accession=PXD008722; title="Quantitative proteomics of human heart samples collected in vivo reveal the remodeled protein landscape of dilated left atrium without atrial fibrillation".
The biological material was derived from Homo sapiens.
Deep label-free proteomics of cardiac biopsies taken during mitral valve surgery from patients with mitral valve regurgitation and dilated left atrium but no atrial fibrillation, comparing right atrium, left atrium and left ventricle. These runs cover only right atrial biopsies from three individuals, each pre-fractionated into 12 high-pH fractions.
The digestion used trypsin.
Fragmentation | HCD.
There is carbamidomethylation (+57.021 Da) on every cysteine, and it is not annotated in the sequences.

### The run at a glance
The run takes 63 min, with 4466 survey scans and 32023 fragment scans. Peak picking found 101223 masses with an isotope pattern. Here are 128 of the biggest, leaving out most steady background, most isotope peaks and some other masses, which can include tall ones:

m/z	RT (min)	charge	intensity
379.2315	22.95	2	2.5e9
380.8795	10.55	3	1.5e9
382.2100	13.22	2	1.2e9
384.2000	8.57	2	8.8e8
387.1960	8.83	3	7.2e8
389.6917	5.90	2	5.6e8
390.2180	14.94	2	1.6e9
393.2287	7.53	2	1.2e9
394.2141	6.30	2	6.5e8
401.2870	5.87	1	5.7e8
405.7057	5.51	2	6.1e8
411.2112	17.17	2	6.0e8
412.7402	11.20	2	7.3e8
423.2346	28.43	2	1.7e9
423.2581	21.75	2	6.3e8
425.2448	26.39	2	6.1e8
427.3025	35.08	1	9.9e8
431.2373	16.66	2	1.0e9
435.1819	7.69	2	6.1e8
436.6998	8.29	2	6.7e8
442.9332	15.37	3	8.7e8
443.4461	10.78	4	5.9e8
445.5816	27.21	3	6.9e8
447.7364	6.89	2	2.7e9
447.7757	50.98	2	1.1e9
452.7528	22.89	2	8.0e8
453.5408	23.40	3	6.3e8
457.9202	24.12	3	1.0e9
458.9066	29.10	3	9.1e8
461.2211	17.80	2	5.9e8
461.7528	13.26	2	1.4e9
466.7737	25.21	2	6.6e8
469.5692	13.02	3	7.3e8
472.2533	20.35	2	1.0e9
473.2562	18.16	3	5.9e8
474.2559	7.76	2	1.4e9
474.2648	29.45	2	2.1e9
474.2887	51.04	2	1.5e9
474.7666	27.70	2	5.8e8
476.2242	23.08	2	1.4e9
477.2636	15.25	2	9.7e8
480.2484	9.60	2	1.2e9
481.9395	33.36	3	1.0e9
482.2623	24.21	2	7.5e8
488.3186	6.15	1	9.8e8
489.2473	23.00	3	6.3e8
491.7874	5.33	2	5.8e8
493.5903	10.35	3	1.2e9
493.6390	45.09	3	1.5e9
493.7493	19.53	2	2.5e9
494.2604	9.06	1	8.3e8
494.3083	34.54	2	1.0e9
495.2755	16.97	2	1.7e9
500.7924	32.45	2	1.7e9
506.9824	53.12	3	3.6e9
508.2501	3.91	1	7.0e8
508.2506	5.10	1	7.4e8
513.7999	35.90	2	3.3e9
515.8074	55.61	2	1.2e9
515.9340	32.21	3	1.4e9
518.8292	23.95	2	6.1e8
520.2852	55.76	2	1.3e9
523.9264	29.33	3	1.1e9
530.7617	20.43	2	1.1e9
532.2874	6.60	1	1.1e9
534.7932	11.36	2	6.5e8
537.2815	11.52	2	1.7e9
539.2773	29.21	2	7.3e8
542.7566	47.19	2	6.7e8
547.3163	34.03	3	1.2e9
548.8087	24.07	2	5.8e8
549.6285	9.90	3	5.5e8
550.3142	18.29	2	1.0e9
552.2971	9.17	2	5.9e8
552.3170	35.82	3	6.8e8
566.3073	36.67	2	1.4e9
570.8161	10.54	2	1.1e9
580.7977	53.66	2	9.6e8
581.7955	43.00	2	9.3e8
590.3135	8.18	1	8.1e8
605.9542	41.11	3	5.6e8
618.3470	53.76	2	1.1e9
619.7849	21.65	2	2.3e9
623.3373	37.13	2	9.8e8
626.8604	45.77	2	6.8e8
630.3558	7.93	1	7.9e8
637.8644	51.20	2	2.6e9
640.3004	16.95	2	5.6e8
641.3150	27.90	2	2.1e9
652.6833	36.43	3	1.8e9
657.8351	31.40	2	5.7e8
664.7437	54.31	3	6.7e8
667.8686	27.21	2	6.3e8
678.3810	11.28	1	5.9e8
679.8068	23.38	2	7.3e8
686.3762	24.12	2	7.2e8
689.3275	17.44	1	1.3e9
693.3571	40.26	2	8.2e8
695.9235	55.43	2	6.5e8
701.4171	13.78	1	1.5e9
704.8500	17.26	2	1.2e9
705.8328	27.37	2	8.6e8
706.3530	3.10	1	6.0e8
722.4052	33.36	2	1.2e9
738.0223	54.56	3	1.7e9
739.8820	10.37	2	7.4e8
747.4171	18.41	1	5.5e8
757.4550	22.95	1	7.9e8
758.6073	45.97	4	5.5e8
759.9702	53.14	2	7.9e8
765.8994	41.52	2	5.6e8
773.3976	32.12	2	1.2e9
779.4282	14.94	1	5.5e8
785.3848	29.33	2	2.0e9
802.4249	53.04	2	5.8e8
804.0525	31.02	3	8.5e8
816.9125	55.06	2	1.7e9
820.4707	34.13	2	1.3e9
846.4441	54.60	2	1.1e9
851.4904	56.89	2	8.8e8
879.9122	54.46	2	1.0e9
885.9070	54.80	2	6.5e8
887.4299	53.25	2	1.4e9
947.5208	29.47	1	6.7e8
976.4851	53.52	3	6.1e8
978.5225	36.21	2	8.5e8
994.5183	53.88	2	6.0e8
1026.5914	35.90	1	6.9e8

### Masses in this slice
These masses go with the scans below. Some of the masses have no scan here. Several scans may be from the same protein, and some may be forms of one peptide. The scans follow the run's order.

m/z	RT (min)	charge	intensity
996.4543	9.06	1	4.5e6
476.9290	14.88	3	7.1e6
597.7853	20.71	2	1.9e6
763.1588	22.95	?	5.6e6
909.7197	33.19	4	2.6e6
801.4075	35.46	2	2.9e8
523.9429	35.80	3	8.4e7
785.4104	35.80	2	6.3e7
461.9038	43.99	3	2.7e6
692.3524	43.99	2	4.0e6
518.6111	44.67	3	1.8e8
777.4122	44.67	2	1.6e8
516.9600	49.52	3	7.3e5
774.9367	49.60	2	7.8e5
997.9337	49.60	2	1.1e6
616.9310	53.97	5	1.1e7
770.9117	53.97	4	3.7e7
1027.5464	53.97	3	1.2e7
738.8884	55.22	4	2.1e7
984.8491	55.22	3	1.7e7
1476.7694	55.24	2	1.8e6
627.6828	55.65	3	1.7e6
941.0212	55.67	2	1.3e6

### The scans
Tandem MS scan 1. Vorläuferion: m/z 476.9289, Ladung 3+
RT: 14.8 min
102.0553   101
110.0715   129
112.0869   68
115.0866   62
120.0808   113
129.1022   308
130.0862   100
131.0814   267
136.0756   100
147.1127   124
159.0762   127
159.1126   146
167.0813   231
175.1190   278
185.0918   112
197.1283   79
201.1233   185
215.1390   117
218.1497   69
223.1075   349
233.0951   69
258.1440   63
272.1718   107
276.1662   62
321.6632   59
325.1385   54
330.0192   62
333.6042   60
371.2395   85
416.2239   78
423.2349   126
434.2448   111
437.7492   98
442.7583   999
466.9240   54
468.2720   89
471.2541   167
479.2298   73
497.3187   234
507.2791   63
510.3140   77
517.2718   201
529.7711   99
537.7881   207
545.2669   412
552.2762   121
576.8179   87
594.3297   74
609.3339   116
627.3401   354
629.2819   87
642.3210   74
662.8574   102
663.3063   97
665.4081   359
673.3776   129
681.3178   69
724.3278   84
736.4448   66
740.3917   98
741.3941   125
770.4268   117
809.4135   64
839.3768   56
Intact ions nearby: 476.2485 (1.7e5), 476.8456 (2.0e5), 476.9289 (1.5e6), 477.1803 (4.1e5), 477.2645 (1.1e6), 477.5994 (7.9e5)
Proposed peptide: SATREPPYRVPR
Confidence: firm
Matched peaks: 442.7583: y7 2+; 545.2669: b5; 627.3401: y10-NH3 2+; 175.1190: y1; 131.0814: a2; 517.2718: a5; 471.2541: precursor-NH3 3+; 673.3776: y5-NH3; 159.0762: b2; 770.4268: y6-NH3; 434.2448: y7-NH3 2+; 272.1718: y2; 662.8574: y11-NH3 2+; 102.0553: imm. E; 136.0756: imm. Y; 529.7711: b9 2+; 576.8179: y9-NH3 2+; 371.2395: y3; 197.1283: int(VP); 416.2239: b4; 510.3140: y4-NH3; 642.3210: b6; 112.0869: imm. R-NH3; 507.2791: y8 2+; 321.6632: b6 2+

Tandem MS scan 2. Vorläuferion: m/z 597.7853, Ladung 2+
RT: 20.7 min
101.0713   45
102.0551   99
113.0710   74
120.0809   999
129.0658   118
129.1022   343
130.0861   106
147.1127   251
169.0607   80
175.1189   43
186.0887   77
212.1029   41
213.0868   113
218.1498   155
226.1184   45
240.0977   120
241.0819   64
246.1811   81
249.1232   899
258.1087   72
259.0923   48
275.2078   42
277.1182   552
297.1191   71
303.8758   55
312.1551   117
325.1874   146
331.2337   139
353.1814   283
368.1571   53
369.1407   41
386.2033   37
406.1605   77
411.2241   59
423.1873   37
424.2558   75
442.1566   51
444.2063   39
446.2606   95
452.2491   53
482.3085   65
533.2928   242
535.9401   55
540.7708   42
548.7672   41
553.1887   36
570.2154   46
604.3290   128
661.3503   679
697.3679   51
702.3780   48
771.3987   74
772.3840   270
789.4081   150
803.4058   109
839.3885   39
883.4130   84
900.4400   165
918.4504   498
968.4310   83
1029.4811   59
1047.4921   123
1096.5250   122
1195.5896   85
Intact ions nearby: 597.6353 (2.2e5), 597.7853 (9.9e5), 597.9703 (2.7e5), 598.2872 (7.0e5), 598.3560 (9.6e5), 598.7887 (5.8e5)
Proposed peptide: FEEQGASDLAK
Confidence: firm
Matched peaks: 120.0809: imm. F; 249.1232: a2; 661.3503: y7; 277.1182: b2; 918.4504: y9; 129.1022: y1-H2O; 772.3840: y8-NH3; 147.1127: y1; 533.2928: y5; 900.4400: y9-H2O; 218.1498: y2; 789.4081: y8; 331.2337: y3; 604.3290: y6; 1047.4921: y10; 240.0977: int(EQ-H2O); 129.0658: int(GA); 130.0861: y1-NH3; 102.0551: imm. E; 446.2606: y4; 186.0887: int(QG); 406.1605: b3; 771.3987: y8-H2O; 258.1087: int(EQ); 241.0819: int(EE-H2O); 1029.4811: y10-H2O; 259.0923: int(EE); 101.0713: imm. Q; 386.2033: y8-H2O 2+

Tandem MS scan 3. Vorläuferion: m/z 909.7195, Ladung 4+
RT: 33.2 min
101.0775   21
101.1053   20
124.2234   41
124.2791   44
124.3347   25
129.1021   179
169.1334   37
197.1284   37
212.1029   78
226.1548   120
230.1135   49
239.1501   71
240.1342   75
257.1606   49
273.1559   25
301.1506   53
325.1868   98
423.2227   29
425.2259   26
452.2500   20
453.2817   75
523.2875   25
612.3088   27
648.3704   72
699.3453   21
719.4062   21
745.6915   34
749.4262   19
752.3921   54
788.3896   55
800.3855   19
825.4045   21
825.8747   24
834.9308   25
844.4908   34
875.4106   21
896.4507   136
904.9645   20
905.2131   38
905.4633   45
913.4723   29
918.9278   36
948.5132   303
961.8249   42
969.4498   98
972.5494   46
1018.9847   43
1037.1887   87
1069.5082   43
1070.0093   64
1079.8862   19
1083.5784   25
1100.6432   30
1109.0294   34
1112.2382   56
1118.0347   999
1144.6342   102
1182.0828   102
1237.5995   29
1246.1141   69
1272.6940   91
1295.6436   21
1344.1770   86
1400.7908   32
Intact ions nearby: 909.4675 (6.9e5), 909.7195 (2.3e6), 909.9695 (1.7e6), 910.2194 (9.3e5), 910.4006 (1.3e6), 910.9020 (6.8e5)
Proposed peptide: ASAAPKPEPVPVQKPTVTSVCSETSQELAEGQRR selected as M+1
Confidence: firm
Matched peaks: 1118.0347: y20 2+; 948.5132: b10; 896.4507: y24 3+; 226.1548: int(PK); 1182.0828: y21 2+; 1144.6342: b12; 325.1868: int(PVQ); 969.4498: y17 2+; 1272.6940: b13; 1037.1887: y28 3+; 1344.1770: y24 2+; 212.1029: b3-H2O; 453.2817: int(PVQK); 240.1342: int(AAP); 648.3704: int(PKPEPV); 1246.1141: y22 2+; 1070.0093: y19 2+ isotope; 1112.2382: y30 3+; 788.3896: y21 3+; 752.3921: b8; 301.1506: b4; 230.1135: b3; 257.1606: int(QK); 905.4633: precursor-NH3 4+ isotope; 1069.5082: y19 2+; 1018.9847: y18 2+; 961.8249: y26 3+; 905.2131: precursor-NH3 4+; 197.1284: int(PV); 169.1334: int(PV-CO); 918.9278: y16 2+; 745.6915: y20 3+; 1109.0294: y20-H2O 2+; 1400.7908: b14; 1237.5995: y22-NH3 2+; 423.2227: int(PEPV); 425.2259: b9 2+; 273.1559: a4; 523.2875: b11 2+; 825.8747: y14 2+; 875.4106: y15 2+; 699.3453: y6-NH3; 1295.6436: y23 2+; 452.2500: int(PKPE); 904.9645: precursor-H2O 4+; 749.4262: b15 2+; 1079.8862: y29 3+

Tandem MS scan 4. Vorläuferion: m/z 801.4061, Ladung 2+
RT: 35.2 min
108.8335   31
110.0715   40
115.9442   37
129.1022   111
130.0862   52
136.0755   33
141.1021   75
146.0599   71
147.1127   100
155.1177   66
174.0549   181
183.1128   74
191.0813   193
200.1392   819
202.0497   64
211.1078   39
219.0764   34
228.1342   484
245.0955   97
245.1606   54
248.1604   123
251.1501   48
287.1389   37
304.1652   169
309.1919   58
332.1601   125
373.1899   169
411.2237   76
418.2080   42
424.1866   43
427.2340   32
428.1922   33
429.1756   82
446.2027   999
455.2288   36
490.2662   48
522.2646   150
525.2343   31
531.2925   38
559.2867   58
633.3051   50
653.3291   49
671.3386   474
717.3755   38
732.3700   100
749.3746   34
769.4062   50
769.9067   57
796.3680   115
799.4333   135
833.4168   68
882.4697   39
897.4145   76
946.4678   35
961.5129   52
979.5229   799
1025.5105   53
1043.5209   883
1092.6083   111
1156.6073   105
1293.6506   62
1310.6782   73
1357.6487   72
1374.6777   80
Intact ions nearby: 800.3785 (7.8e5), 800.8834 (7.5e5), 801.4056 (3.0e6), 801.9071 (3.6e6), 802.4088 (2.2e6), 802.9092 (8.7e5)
Proposed peptide: NIW[Dioxidation]IPM[Oxidation]KPYYTK
Confidence: good
Matched peaks: 446.2027: b3; 1043.5209: y8; 200.1392: a2; 979.5229: y8-CH4SO; 228.1342: b2; 671.3386: y5; 373.1899: int(PM[Oxidation]K); 304.1652: int(IW[Dioxidation]-CO); 522.2646: y8 2+; 799.4333: y6; 332.1601: int(IW[Dioxidation]); 248.1604: y2; 796.3680: int(PM[Oxidation]KPYY); 129.1022: y1-H2O; 1092.6083: y9-CH4SO; 1156.6073: y9; 147.1127: y1; 245.0955: int(PM[Oxidation]); 429.1756: b3-NH3; 1374.6777: y10; 411.2237: y3; 1310.6782: y10-CH4SO; 1357.6487: y10-NH3; 559.2867: b4; 769.9067: precursor-CH4SO 2+ isotope; 1025.5105: y8-H2O; 130.0862: y1-NH3; 769.4062: precursor-CH4SO 2+; 633.3051: int(PM[Oxidation]KPY); 653.3291: y5-H2O; 490.2662: y8-CH4SO 2+; 424.1866: int(PYY); 418.2080: a3; 882.4697: y7-CH4SO; 211.1078: b2-NH3; 531.2925: a4; 946.4678: y7; 136.0755: imm. Y; 428.1922: b3-H2O; 525.2343: int(PYYT)

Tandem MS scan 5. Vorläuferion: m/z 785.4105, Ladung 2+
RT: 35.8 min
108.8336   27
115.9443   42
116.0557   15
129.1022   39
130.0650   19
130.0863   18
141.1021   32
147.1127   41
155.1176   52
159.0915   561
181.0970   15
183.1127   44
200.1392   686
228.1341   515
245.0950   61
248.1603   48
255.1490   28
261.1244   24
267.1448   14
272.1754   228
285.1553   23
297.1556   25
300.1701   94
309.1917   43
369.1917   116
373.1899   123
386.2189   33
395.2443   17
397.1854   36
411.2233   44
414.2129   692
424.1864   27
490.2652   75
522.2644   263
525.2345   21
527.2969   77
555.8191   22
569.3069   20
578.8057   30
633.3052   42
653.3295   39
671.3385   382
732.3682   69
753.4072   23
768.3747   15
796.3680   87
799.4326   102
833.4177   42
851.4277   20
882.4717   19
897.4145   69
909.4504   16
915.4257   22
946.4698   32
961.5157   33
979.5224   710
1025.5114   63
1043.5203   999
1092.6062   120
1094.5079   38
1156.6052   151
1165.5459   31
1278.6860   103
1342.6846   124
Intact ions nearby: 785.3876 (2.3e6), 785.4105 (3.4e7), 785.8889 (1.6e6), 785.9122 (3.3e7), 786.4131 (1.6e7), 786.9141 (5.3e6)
Relative to scan 4, the neutral mass is about 31.99 Da lighter. Shared peaks include that scan's y2, y3, y5, y6, y7, y8, y8 2+ and y9. Moved by the same mass: that scan's b3 to 414.2129, b4 to 527.2969, y10 to 1342.6846.
Proposed peptide: NIWIPM[Oxidation]KPYYTK
Confidence: firm
Matched peaks: 1043.5203: y8; 979.5224: y8-CH4SO; 414.2129: b3; 200.1392: a2; 159.0915: imm. W; 228.1341: b2; 671.3385: y5; 522.2644: y8 2+; 272.1754: int(IW-CO); 1156.6052: y9; 1342.6846: y10; 373.1899: int(PM[Oxidation]K); 1092.6062: y9-CH4SO; 1278.6860: y10-CH4SO; 799.4326: y6; 300.1701: int(IW); 796.3680: int(PM[Oxidation]KPYY); 527.2969: b4; 490.2652: y8-CH4SO 2+; 1025.5114: y8-H2O; 245.0950: int(PM[Oxidation]); 248.1603: y2; 411.2233: y3; 633.3052: int(PM[Oxidation]KPY); 147.1127: y1; 129.1022: y1-H2O; 653.3295: y5-H2O; 397.1854: b3-NH3; 386.2189: a3; 946.4698: y7; 578.8057: y9 2+; 424.1864: int(PYY); 261.1244: int(PY); 753.4072: precursor-CH4SO 2+; 525.2345: int(PYYT); 882.4717: y7-CH4SO; 130.0863: y1-NH3

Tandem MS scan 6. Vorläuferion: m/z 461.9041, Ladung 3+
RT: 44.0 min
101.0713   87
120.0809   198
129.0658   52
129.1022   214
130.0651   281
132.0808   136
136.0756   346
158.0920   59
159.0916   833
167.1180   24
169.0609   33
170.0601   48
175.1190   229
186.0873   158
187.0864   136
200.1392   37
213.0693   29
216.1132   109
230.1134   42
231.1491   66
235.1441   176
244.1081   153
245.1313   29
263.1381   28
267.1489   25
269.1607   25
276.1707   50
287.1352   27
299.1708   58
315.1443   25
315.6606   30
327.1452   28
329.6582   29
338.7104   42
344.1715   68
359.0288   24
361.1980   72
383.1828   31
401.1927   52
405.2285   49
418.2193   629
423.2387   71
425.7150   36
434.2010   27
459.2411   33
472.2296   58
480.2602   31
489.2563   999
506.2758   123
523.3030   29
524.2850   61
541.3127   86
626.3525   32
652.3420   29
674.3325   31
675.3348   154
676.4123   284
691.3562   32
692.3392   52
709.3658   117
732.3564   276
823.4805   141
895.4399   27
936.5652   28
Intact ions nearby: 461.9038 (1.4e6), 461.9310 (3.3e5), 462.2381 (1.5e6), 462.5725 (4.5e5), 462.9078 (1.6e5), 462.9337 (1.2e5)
Proposed peptide: KFFTQGWAGWR
Confidence: firm
Matched peaks: 489.2563: y4; 159.0916: imm. W; 418.2193: y3; 732.3564: y6; 175.1190: y1; 120.0809: imm. F; 186.0873: int(QG); 675.3348: y5; 244.1081: int(GW); 506.2758: b4-H2O; 709.3658: b6; 216.1132: int(GW-CO); 101.0713: imm. Q; 361.1980: y2; 423.2387: b3; 344.1715: y2-NH3; 524.2850: b4; 158.0920: y1-NH3; 472.2296: y4-NH3; 401.1927: y3-NH3; 129.0658: int(AG); 692.3392: b6-NH3; 276.1707: b2; 405.2285: b3-H2O; 230.1134: int(TQ); 691.3562: b6-H2O; 245.1313: y4 2+; 329.6582: y5-NH3 2+; 652.3420: b5; 895.4399: b7; 434.2010: int(FTQG); 287.1352: int(TQG); 315.1443: int(GWA)

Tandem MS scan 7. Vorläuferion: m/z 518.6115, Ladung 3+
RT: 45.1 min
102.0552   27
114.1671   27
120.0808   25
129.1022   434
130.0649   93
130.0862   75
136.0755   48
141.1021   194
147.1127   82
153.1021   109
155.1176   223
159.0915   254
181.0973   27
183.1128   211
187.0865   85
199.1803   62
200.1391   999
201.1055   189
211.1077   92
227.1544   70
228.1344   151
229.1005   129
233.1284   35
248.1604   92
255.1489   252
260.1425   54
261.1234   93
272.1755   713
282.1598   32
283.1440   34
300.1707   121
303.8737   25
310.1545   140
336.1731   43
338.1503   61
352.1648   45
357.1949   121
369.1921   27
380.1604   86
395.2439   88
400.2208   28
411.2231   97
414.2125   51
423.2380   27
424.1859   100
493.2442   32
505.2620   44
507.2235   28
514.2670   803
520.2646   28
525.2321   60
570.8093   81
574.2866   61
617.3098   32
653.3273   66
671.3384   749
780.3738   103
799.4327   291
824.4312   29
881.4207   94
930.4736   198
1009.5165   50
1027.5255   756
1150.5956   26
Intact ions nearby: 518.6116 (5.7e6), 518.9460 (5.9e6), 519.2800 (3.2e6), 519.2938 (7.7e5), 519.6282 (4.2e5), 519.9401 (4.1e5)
Relative to scan 5, this peptide measures about 15.99 Da lighter. Recurring here: that scan's b2, b3, y1, y2, y3, y5 and y6. Shifted by that mass, divided by the ion's charge: scan 5's y7 to 930.4736, y8 to 1027.5255, y8 2+ to 514.2670, y9 2+ to 570.8093.
Proposed peptide: NIWIPMKPYYTK
Confidence: firm
Matched peaks: 200.1391: a2; 514.2670: y8 2+; 1027.5255: y8; 671.3384: y5; 272.1755: int(IW-CO); 129.1022: y1-H2O; 799.4327: y6; 159.0915: imm. W; 930.4736: y7; 201.1055: int(PM-CO); 228.1344: b2; 229.1005: int(PM); 357.1949: int(PMK); 300.1707: int(IW); 780.3738: int(PMKPYY); 424.1859: int(PYY); 411.2231: y3; 261.1234: int(PY); 211.1077: b2-NH3; 248.1604: y2; 147.1127: y1; 570.8093: y9 2+; 130.0862: y1-NH3; 653.3273: y5-H2O; 574.2866: y4; 525.2321: int(PYYT); 260.1425: int(MK); 414.2125: b3; 1009.5165: y8-H2O; 136.0755: imm. Y; 505.2620: y8-H2O 2+; 336.1731: y5 2+; 233.1284: int(PY-CO); 617.3098: int(PMKPY); 400.2208: y6 2+

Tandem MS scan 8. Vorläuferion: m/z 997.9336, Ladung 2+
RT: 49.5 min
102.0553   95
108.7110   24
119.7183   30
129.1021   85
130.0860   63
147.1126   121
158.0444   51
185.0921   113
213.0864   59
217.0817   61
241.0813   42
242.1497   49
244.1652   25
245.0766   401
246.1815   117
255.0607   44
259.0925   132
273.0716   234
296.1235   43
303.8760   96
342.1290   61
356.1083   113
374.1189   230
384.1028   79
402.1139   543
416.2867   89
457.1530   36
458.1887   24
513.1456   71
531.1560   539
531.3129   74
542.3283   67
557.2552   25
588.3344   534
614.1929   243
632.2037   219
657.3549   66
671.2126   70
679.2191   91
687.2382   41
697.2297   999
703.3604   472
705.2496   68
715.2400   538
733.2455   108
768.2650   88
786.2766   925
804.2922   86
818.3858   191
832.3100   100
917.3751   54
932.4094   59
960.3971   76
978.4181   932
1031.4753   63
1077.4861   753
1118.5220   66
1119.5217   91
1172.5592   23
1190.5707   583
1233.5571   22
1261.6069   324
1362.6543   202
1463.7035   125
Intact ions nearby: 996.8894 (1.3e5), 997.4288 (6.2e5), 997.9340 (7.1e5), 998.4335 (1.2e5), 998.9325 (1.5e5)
Proposed peptide: unassigned

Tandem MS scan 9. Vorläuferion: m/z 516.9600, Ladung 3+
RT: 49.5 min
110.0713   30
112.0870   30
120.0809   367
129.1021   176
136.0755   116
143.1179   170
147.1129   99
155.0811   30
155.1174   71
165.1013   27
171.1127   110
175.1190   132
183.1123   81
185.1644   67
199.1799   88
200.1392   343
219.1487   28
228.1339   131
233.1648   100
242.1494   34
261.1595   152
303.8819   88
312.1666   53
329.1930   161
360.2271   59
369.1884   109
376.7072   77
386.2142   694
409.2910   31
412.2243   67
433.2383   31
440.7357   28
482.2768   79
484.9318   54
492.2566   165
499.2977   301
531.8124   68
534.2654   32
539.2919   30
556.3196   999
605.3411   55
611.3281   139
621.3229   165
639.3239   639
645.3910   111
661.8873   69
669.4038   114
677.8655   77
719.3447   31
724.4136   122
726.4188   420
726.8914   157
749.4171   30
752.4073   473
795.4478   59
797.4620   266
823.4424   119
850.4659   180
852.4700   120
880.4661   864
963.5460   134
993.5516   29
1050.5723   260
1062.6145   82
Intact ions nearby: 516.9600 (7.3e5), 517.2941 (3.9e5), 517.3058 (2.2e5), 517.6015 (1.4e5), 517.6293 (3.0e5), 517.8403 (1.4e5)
Proposed peptide: RATYFLAGLGLGPGR
Confidence: firm
Matched peaks: 556.3196: y6; 880.4661: b8; 386.2142: y4; 639.3239: b5; 752.4073: b6; 726.4188: y8; 120.0809: imm. F; 499.2977: y5; 797.4620: y9; 1050.5723: b10; 143.1179: int(GL-CO); 492.2566: b4; 329.1930: b3; 261.1595: int(FL); 611.3281: a5; 175.1190: y1; 228.1339: int(GLG); 724.4136: a6; 852.4700: a8; 823.4424: b7; 136.0755: imm. Y; 669.4038: y7; 171.1127: int(GL); 369.1884: y4-NH3; 233.1648: int(FL-CO); 482.2768: y5-NH3; 376.7072: b6 2+; 412.2243: b7 2+; 795.4478: a7; 312.1666: b3-NH3; 242.1494: int(LAG); 112.0870: imm. R-NH3; 155.0811: int(GP); 539.2919: y6-NH3; 993.5516: b9; 440.7357: b8 2+; 165.1013: b3 2+

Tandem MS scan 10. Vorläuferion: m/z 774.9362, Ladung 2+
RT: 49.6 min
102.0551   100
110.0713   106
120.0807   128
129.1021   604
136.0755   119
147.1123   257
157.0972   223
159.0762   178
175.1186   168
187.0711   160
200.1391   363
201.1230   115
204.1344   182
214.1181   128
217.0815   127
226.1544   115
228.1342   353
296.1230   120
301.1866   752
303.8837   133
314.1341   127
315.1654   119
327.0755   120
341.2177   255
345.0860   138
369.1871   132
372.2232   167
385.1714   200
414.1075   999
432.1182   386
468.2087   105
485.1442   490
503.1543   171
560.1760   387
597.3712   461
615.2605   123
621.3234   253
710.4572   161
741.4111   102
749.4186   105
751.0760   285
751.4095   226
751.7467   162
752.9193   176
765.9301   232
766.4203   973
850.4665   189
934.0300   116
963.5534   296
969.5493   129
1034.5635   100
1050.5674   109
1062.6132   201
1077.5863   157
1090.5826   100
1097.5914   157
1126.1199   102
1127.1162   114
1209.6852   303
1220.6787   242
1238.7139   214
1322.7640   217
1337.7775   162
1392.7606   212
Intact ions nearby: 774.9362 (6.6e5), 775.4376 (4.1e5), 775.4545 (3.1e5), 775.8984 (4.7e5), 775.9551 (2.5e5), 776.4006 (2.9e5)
Proposed peptide: RATYFLAGLGLGPGR
Confidence: good
Matched peaks: 766.4203: precursor-NH3 2+; 621.3234: b5-H2O; 1220.6787: b12; 765.9301: precursor-H2O 2+; 1392.7606: y14; 175.1186: y1; 369.1871: y4-NH3; 120.0807: imm. F; 136.0755: imm. Y; 1050.5674: b10

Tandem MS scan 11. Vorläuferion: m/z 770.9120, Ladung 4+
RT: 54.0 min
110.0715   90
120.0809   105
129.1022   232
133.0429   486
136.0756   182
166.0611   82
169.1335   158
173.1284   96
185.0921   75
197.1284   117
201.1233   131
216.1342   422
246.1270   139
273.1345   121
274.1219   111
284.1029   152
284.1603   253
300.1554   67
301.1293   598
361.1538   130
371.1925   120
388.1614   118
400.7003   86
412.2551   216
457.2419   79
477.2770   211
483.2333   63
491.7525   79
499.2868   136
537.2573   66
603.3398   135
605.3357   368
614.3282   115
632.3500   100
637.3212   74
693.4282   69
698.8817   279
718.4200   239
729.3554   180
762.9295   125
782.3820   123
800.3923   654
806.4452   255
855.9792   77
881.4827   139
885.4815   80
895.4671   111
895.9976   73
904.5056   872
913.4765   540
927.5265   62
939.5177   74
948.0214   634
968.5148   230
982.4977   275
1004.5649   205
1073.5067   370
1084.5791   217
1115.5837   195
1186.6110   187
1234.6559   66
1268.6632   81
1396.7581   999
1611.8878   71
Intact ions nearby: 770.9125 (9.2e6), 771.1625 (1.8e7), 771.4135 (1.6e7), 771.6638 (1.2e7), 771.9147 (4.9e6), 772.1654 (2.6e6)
Proposed peptide: YHSLLDALCISPVSKPLAFSYLQSSRK
Confidence: firm
Matched peaks: 1396.7581: y12; 904.5056: y16 2+; 800.3923: b7; 301.1293: b2; 913.4765: b8; 133.0429: imm. C(cam); 216.1342: int(SK); 1073.5067: b9; 605.3357: y5; 698.8817: y12 2+; 806.4452: y14 2+; 284.1603: int(SPV); 718.4200: y6; 129.1022: y1-H2O; 968.5148: y8; 1084.5791: y19 2+; 412.2551: int(PVSK); 477.2770: y4; 1004.5649: y18 2+; 1115.5837: y9; 136.0756: imm. Y; 729.3554: b6; 169.1335: int(PV-CO); 881.4827: y7; 246.1270: int(LC-CO); 603.3398: y16 3+; 201.1233: int(SL); 361.1538: int(CIS); 762.9295: y13 2+; 782.3820: b7-H2O; 273.1345: a2; 371.1925: int(SPVS); 388.1614: b3; 197.1284: int(PV); 614.3282: b5; 274.1219: int(LC); 895.4671: b8-H2O; 120.0809: imm. F; 173.1284: int(SL-CO); 110.0715: imm. H; 400.7003: b7 2+; 885.4815: a8; 457.2419: b8 2+; 855.9792: y15 2+; 185.0921: int(SP); 637.3212: b11 2+; 895.9976: y16-NH3 2+; 1611.8878: y14; 300.1554: int(LDA); 537.2573: b9 2+; 483.2333: b4-H2O

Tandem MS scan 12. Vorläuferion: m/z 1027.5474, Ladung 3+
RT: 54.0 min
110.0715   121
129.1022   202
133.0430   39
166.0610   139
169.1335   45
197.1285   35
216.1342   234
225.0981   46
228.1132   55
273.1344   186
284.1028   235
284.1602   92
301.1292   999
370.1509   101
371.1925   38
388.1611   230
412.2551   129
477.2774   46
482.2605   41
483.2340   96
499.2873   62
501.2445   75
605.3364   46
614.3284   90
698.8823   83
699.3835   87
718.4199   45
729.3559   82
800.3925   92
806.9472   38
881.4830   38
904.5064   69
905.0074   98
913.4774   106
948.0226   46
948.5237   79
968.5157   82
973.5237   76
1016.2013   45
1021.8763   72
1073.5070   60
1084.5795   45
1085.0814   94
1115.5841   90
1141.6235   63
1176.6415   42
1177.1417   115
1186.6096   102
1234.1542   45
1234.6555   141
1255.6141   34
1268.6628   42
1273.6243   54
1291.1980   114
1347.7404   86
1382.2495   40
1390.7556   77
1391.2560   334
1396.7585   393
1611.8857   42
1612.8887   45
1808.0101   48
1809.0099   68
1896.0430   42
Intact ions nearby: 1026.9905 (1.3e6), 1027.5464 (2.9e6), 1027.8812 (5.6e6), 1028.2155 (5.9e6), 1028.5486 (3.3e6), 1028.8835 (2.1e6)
Same neutral mass as scan 11, in a different charge state and at about the same time. The peaks in common include that scan's y7, y8, y9, y12, y12 2+, y14, y16 2+ and y19 2+.
Proposed peptide: YHSLLDALCISPVSKPLAFSYLQSSRK
Confidence: firm
Matched peaks: 301.1292: b2; 1396.7585: y12; 216.1342: int(SK); 388.1611: b3; 129.1022: y1-H2O; 273.1344: a2; 412.2551: int(PVSK); 110.0715: imm. H; 1177.1417: y21 2+ isotope; 913.4774: b8; 370.1509: b3-H2O; 905.0074: y16 2+ isotope; 483.2340: b4-H2O; 1085.0814: y19 2+ isotope; 800.3925: b7; 284.1602: int(SPV); 614.3284: b5; 1115.5841: y9; 699.3835: y12 2+ isotope; 698.8823: y12 2+; 729.3559: b6; 968.5157: y8; 1390.7556: y25 2+; 501.2445: b4; 1021.8763: precursor-NH3 3+; 904.5064: y16 2+; 1809.0099: y16 isotope; 1073.5070: b9; 1273.6243: b11; 1808.0101: y16; 477.2774: y4; 225.0981: int(HS); 605.3364: y5; 169.1335: int(PV-CO); 1612.8887: y14 isotope; 1234.1542: y22 2+; 1084.5795: y19 2+; 718.4199: y6; 1611.8857: y14; 1176.6415: y21 2+; 1382.2495: y25-NH3 2+; 133.0430: imm. C(cam); 881.4830: y7; 371.1925: int(SPVS); 197.1285: int(PV); 1255.6141: b11-H2O

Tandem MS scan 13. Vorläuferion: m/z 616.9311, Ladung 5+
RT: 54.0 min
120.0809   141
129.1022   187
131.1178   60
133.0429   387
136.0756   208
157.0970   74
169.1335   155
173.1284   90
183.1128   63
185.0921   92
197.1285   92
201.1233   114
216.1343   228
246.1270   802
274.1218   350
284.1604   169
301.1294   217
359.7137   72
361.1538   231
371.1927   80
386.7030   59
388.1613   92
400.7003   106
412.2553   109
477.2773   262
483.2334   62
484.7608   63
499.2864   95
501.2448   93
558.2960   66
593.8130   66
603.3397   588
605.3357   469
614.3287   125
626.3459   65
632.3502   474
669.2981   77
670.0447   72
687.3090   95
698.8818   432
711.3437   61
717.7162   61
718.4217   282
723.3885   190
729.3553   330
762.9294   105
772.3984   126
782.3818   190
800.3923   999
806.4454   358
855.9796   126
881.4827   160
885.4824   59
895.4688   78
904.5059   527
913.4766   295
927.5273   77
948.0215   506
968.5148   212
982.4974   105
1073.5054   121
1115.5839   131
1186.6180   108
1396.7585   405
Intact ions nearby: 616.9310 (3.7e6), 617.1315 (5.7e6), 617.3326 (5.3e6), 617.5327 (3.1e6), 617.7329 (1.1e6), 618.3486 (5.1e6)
Same neutral mass as scan 11, at another charge and at about the same time. Recurring here: scan 11's y9, y12, y12 2+, y13 2+, y14 2+, y15 2+, y16 2+ and y16 3+.
Proposed peptide: YHSLLDALCISPVSKPLAFSYLQSSRK
Confidence: firm
Matched peaks: 800.3923: b7; 246.1270: int(LC-CO); 603.3397: y16 3+; 904.5059: y16 2+; 605.3357: y5; 698.8818: y12 2+; 1396.7585: y12; 133.0429: imm. C(cam); 806.4454: y14 2+; 274.1218: int(LC); 729.3553: b6; 913.4766: b8; 718.4217: y6; 477.2773: y4; 361.1538: int(CIS); 216.1343: int(SK); 301.1294: b2; 968.5148: y8; 136.0756: imm. Y; 782.3818: b7-H2O; 723.3885: y19 3+; 129.1022: y1-H2O; 284.1604: int(SPV); 881.4827: y7; 169.1335: int(PV-CO); 120.0809: imm. F; 1115.5839: y9; 855.9796: y15 2+; 772.3984: a7; 614.3287: b5; 1073.5054: b9; 201.1233: int(SL); 412.2553: int(PVSK); 1186.6180: y10; 400.7003: b7 2+; 762.9294: y13 2+; 501.2448: b4; 388.1613: b3; 197.1285: int(PV); 185.0921: int(SP); 173.1284: int(SL-CO); 371.1927: int(SPVS); 895.4688: b8-H2O; 157.0970: int(SP-CO); 670.0447: y18 3+; 359.7137: y6 2+; 593.8130: y10 2+; 558.2960: y9 2+; 183.1128: int(SL-H2O); 484.7608: y8 2+; 483.2334: b4-H2O; 711.3437: b6-H2O; 885.4824: a8

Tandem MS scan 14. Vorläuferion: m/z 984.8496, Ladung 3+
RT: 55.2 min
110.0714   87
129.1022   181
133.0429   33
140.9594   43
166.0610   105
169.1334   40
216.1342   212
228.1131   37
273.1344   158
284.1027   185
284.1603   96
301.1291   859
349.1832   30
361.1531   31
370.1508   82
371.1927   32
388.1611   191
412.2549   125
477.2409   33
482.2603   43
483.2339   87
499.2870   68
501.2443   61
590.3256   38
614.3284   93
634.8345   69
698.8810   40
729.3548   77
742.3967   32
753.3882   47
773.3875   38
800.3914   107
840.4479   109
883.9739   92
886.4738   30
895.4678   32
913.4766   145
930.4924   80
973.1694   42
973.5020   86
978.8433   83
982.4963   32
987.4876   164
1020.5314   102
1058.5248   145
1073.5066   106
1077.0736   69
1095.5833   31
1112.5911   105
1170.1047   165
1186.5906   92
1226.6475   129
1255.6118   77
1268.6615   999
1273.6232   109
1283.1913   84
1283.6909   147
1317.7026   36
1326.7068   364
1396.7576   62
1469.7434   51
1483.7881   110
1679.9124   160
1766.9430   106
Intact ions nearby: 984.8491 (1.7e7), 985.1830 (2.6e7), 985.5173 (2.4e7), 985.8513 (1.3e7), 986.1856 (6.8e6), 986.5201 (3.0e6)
Relative to scan 11, the neutral mass is about 128.09 Da lighter. The peaks in common include scan 11's b2, b3, b5, b6, b7, b8 and b9. Shifted by that mass: scan 11's y4 to 349.1832 (y3 here), y5 to 477.2409 (y4 here), y6 to 590.3256 (y5 here), y7 to 753.3882 (y6 here), y9 to 987.4876 (y8 here).
Proposed peptide: YHSLLDALCISPVSKPLAFSYLQSSR
Confidence: firm
Matched peaks: 1268.6615: y11; 301.1291: b2; 1326.7068: y24 2+; 216.1342: int(SK); 388.1611: b3; 1170.1047: y21 2+; 987.4876: y8; 1679.9124: y15; 273.1344: a2; 1283.6909: y23 2+ isotope; 1058.5248: y9; 913.4766: b8; 1226.6475: y22 2+; 412.2549: int(PVSK); 1483.7881: y13; 1273.6232: b11; 800.3914: b7; 1073.5066: b9; 1766.9430: y16; 1112.5911: y20 2+; 1020.5314: y18 2+; 284.1603: int(SPV); 614.3284: b5; 1186.5906: b10; 883.9739: y16 2+; 110.0714: imm. H; 483.2339: b4-H2O; 1283.1913: y23 2+; 978.8433: precursor-H2O 3+; 370.1508: b3-H2O; 930.4924: y25 3+; 729.3548: b6; 1255.6118: b11-H2O; 634.8345: y11 2+; 1077.0736: y19 2+; 1396.7576: y12; 501.2443: b4; 1469.7434: b13; 753.3882: y6; 698.8810: y12 2+; 590.3256: y5; 1317.7026: y24-H2O 2+; 133.0429: imm. C(cam); 477.2409: y4; 371.1927: int(SPVS); 895.4678: b8-H2O; 742.3967: y13 2+; 361.1531: int(CIS); 349.1832: y3

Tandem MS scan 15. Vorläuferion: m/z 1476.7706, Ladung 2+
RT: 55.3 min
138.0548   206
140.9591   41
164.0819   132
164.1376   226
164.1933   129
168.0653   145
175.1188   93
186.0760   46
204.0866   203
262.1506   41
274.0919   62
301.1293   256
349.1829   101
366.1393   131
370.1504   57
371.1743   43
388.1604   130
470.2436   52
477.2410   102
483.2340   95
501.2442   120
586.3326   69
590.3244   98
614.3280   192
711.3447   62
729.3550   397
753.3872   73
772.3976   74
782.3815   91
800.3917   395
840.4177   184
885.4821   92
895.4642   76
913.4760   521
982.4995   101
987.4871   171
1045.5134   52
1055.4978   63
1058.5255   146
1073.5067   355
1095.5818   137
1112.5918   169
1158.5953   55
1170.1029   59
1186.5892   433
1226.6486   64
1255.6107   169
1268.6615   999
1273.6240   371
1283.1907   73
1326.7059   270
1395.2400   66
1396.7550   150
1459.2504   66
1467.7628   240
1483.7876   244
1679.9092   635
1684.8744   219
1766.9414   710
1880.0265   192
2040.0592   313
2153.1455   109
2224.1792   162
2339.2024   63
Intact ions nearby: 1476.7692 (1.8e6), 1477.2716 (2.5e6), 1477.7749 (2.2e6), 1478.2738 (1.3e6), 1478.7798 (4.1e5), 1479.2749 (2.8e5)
Same neutral mass as scan 14, at another charge and at about the same time. Recurring here: scan 14's y13, y15, y16, y20 2+, y21 2+, y22 2+, y23 2+ and y24 2+.
Proposed peptide: YHSLLDALCISPVSKPLAFSYLQSSR
Confidence: firm
Matched peaks: 1268.6615: y11; 1766.9414: y16; 1679.9092: y15; 913.4760: b8; 1186.5892: b10; 729.3550: b6; 800.3917: b7; 1273.6240: b11; 1073.5067: b9; 2040.0592: y18; 1326.7059: y24 2+; 301.1293: b2; 1483.7876: y13; 1467.7628: precursor-H2O 2+; 1684.8744: b15; 1880.0265: y17; 614.3280: b5; 840.4177: y7; 987.4871: y8; 1112.5918: y20 2+; 1255.6107: b11-H2O; 2224.1792: y20; 1396.7550: y12; 1058.5255: y9; 388.1604: b3; 501.2442: b4; 2153.1455: y19; 477.2410: y4; 349.1829: y3; 590.3244: y5; 483.2340: b4-H2O; 175.1188: y1; 885.4821: a8; 782.3815: b7-H2O; 895.4642: b8-H2O; 772.3976: a7; 753.3872: y6; 1283.1907: y23 2+; 586.3326: a5; 1395.2400: y25 2+; 1226.6486: y22 2+; 2339.2024: y21; 1055.4978: b9-H2O; 711.3447: b6-H2O; 1170.1029: y21 2+; 370.1504: b3-H2O; 1158.5953: a10; 1045.5134: a9; 262.1506: y2

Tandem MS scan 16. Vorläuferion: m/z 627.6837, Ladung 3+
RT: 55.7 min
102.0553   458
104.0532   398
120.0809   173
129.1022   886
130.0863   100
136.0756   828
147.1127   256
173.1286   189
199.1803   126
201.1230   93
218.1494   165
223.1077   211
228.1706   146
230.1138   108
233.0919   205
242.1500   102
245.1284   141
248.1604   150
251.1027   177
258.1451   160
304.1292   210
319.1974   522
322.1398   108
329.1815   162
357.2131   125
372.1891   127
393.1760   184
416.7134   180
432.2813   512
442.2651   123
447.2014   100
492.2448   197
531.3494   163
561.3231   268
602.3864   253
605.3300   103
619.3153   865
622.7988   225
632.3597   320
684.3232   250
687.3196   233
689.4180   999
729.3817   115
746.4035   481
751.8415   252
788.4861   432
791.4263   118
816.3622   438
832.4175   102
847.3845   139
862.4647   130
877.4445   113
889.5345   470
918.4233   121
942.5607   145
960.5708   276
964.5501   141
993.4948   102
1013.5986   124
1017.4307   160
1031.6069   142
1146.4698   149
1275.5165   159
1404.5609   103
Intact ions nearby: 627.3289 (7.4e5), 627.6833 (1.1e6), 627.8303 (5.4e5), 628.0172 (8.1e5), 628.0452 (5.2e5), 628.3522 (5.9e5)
Proposed peptide: YSAAVLSSAAATVSAVIATK
Confidence: firm
Matched peaks: 689.4180: y7; 129.1022: y1-H2O; 136.0756: imm. Y; 319.1974: y3; 432.2813: y4; 889.5345: y9; 788.4861: y8; 960.5708: y10; 147.1127: y1; 602.3864: y6; 223.1077: a2; 304.1292: b3-H2O; 233.0919: b2-H2O; 492.2448: b5; 173.1286: int(LS-CO); 393.1760: b4; 251.1027: b2; 531.3494: y5; 329.1815: int(SAAV); 258.1451: int(VSA); 248.1604: y2; 942.5607: y10-H2O; 1031.6069: y11; 357.2131: int(VSAV); 1013.5986: y11-H2O; 230.1138: int(SAA); 322.1398: b3; 605.3300: b6; 242.1500: int(AAV); 832.4175: b9-H2O; 130.0863: y1-NH3; 201.1230: int(LS)

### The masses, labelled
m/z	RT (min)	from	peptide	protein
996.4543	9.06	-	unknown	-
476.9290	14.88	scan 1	SATREPPYRVPR	MATR3
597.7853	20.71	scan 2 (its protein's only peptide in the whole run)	FEEQGASDLAK	EFL1 (rests on one peptide)
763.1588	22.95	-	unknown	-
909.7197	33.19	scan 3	ASAAPKPEPVPVQKPTVTSVCSETSQELAEGQRR selected as M+1	PDLIM5 (or a close relative)
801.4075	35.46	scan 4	NIW[Dioxidation]IPM[Oxidation]KPYYTK	ATP5MJ
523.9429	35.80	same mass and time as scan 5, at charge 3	NIWIPM[Oxidation]KPYYTK	ATP5MJ
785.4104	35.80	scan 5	NIWIPM[Oxidation]KPYYTK	ATP5MJ
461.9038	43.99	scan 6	KFFTQGWAGWR	AKAP12
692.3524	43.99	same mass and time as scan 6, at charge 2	KFFTQGWAGWR	AKAP12
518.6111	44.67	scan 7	NIWIPMKPYYTK	ATP5MJ
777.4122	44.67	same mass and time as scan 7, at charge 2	NIWIPMKPYYTK	ATP5MJ
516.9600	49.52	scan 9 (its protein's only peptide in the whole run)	RATYFLAGLGLGPGR	CARNS1 (rests on one peptide)
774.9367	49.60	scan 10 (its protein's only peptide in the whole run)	RATYFLAGLGLGPGR	CARNS1 (rests on one peptide)
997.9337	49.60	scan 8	unknown	-
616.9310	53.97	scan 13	YHSLLDALCISPVSKPLAFSYLQSSRK	PDLIM5
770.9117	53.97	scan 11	YHSLLDALCISPVSKPLAFSYLQSSRK	PDLIM5
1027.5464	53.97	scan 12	YHSLLDALCISPVSKPLAFSYLQSSRK	PDLIM5
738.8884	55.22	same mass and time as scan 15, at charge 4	YHSLLDALCISPVSKPLAFSYLQSSR	PDLIM5
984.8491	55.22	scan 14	YHSLLDALCISPVSKPLAFSYLQSSR	PDLIM5
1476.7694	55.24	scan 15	YHSLLDALCISPVSKPLAFSYLQSSR	PDLIM5
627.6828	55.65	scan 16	YSAAVLSSAAATVSAVIATK	PDLIM5
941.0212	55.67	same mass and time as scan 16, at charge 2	YSAAVLSSAAATVSAVIATK	PDLIM5

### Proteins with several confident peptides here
- Scans 3, 11, 12, 13, 14, 15 and 16: 4 peptides of Isoform 6 of PDZ and LIM domain protein 5 (PDLIM5, Q96HC4-6). These scans cover residues 84-117, 271-290 and 299-325 of its 625 residues. 1 of the peptides could also come from a close relative.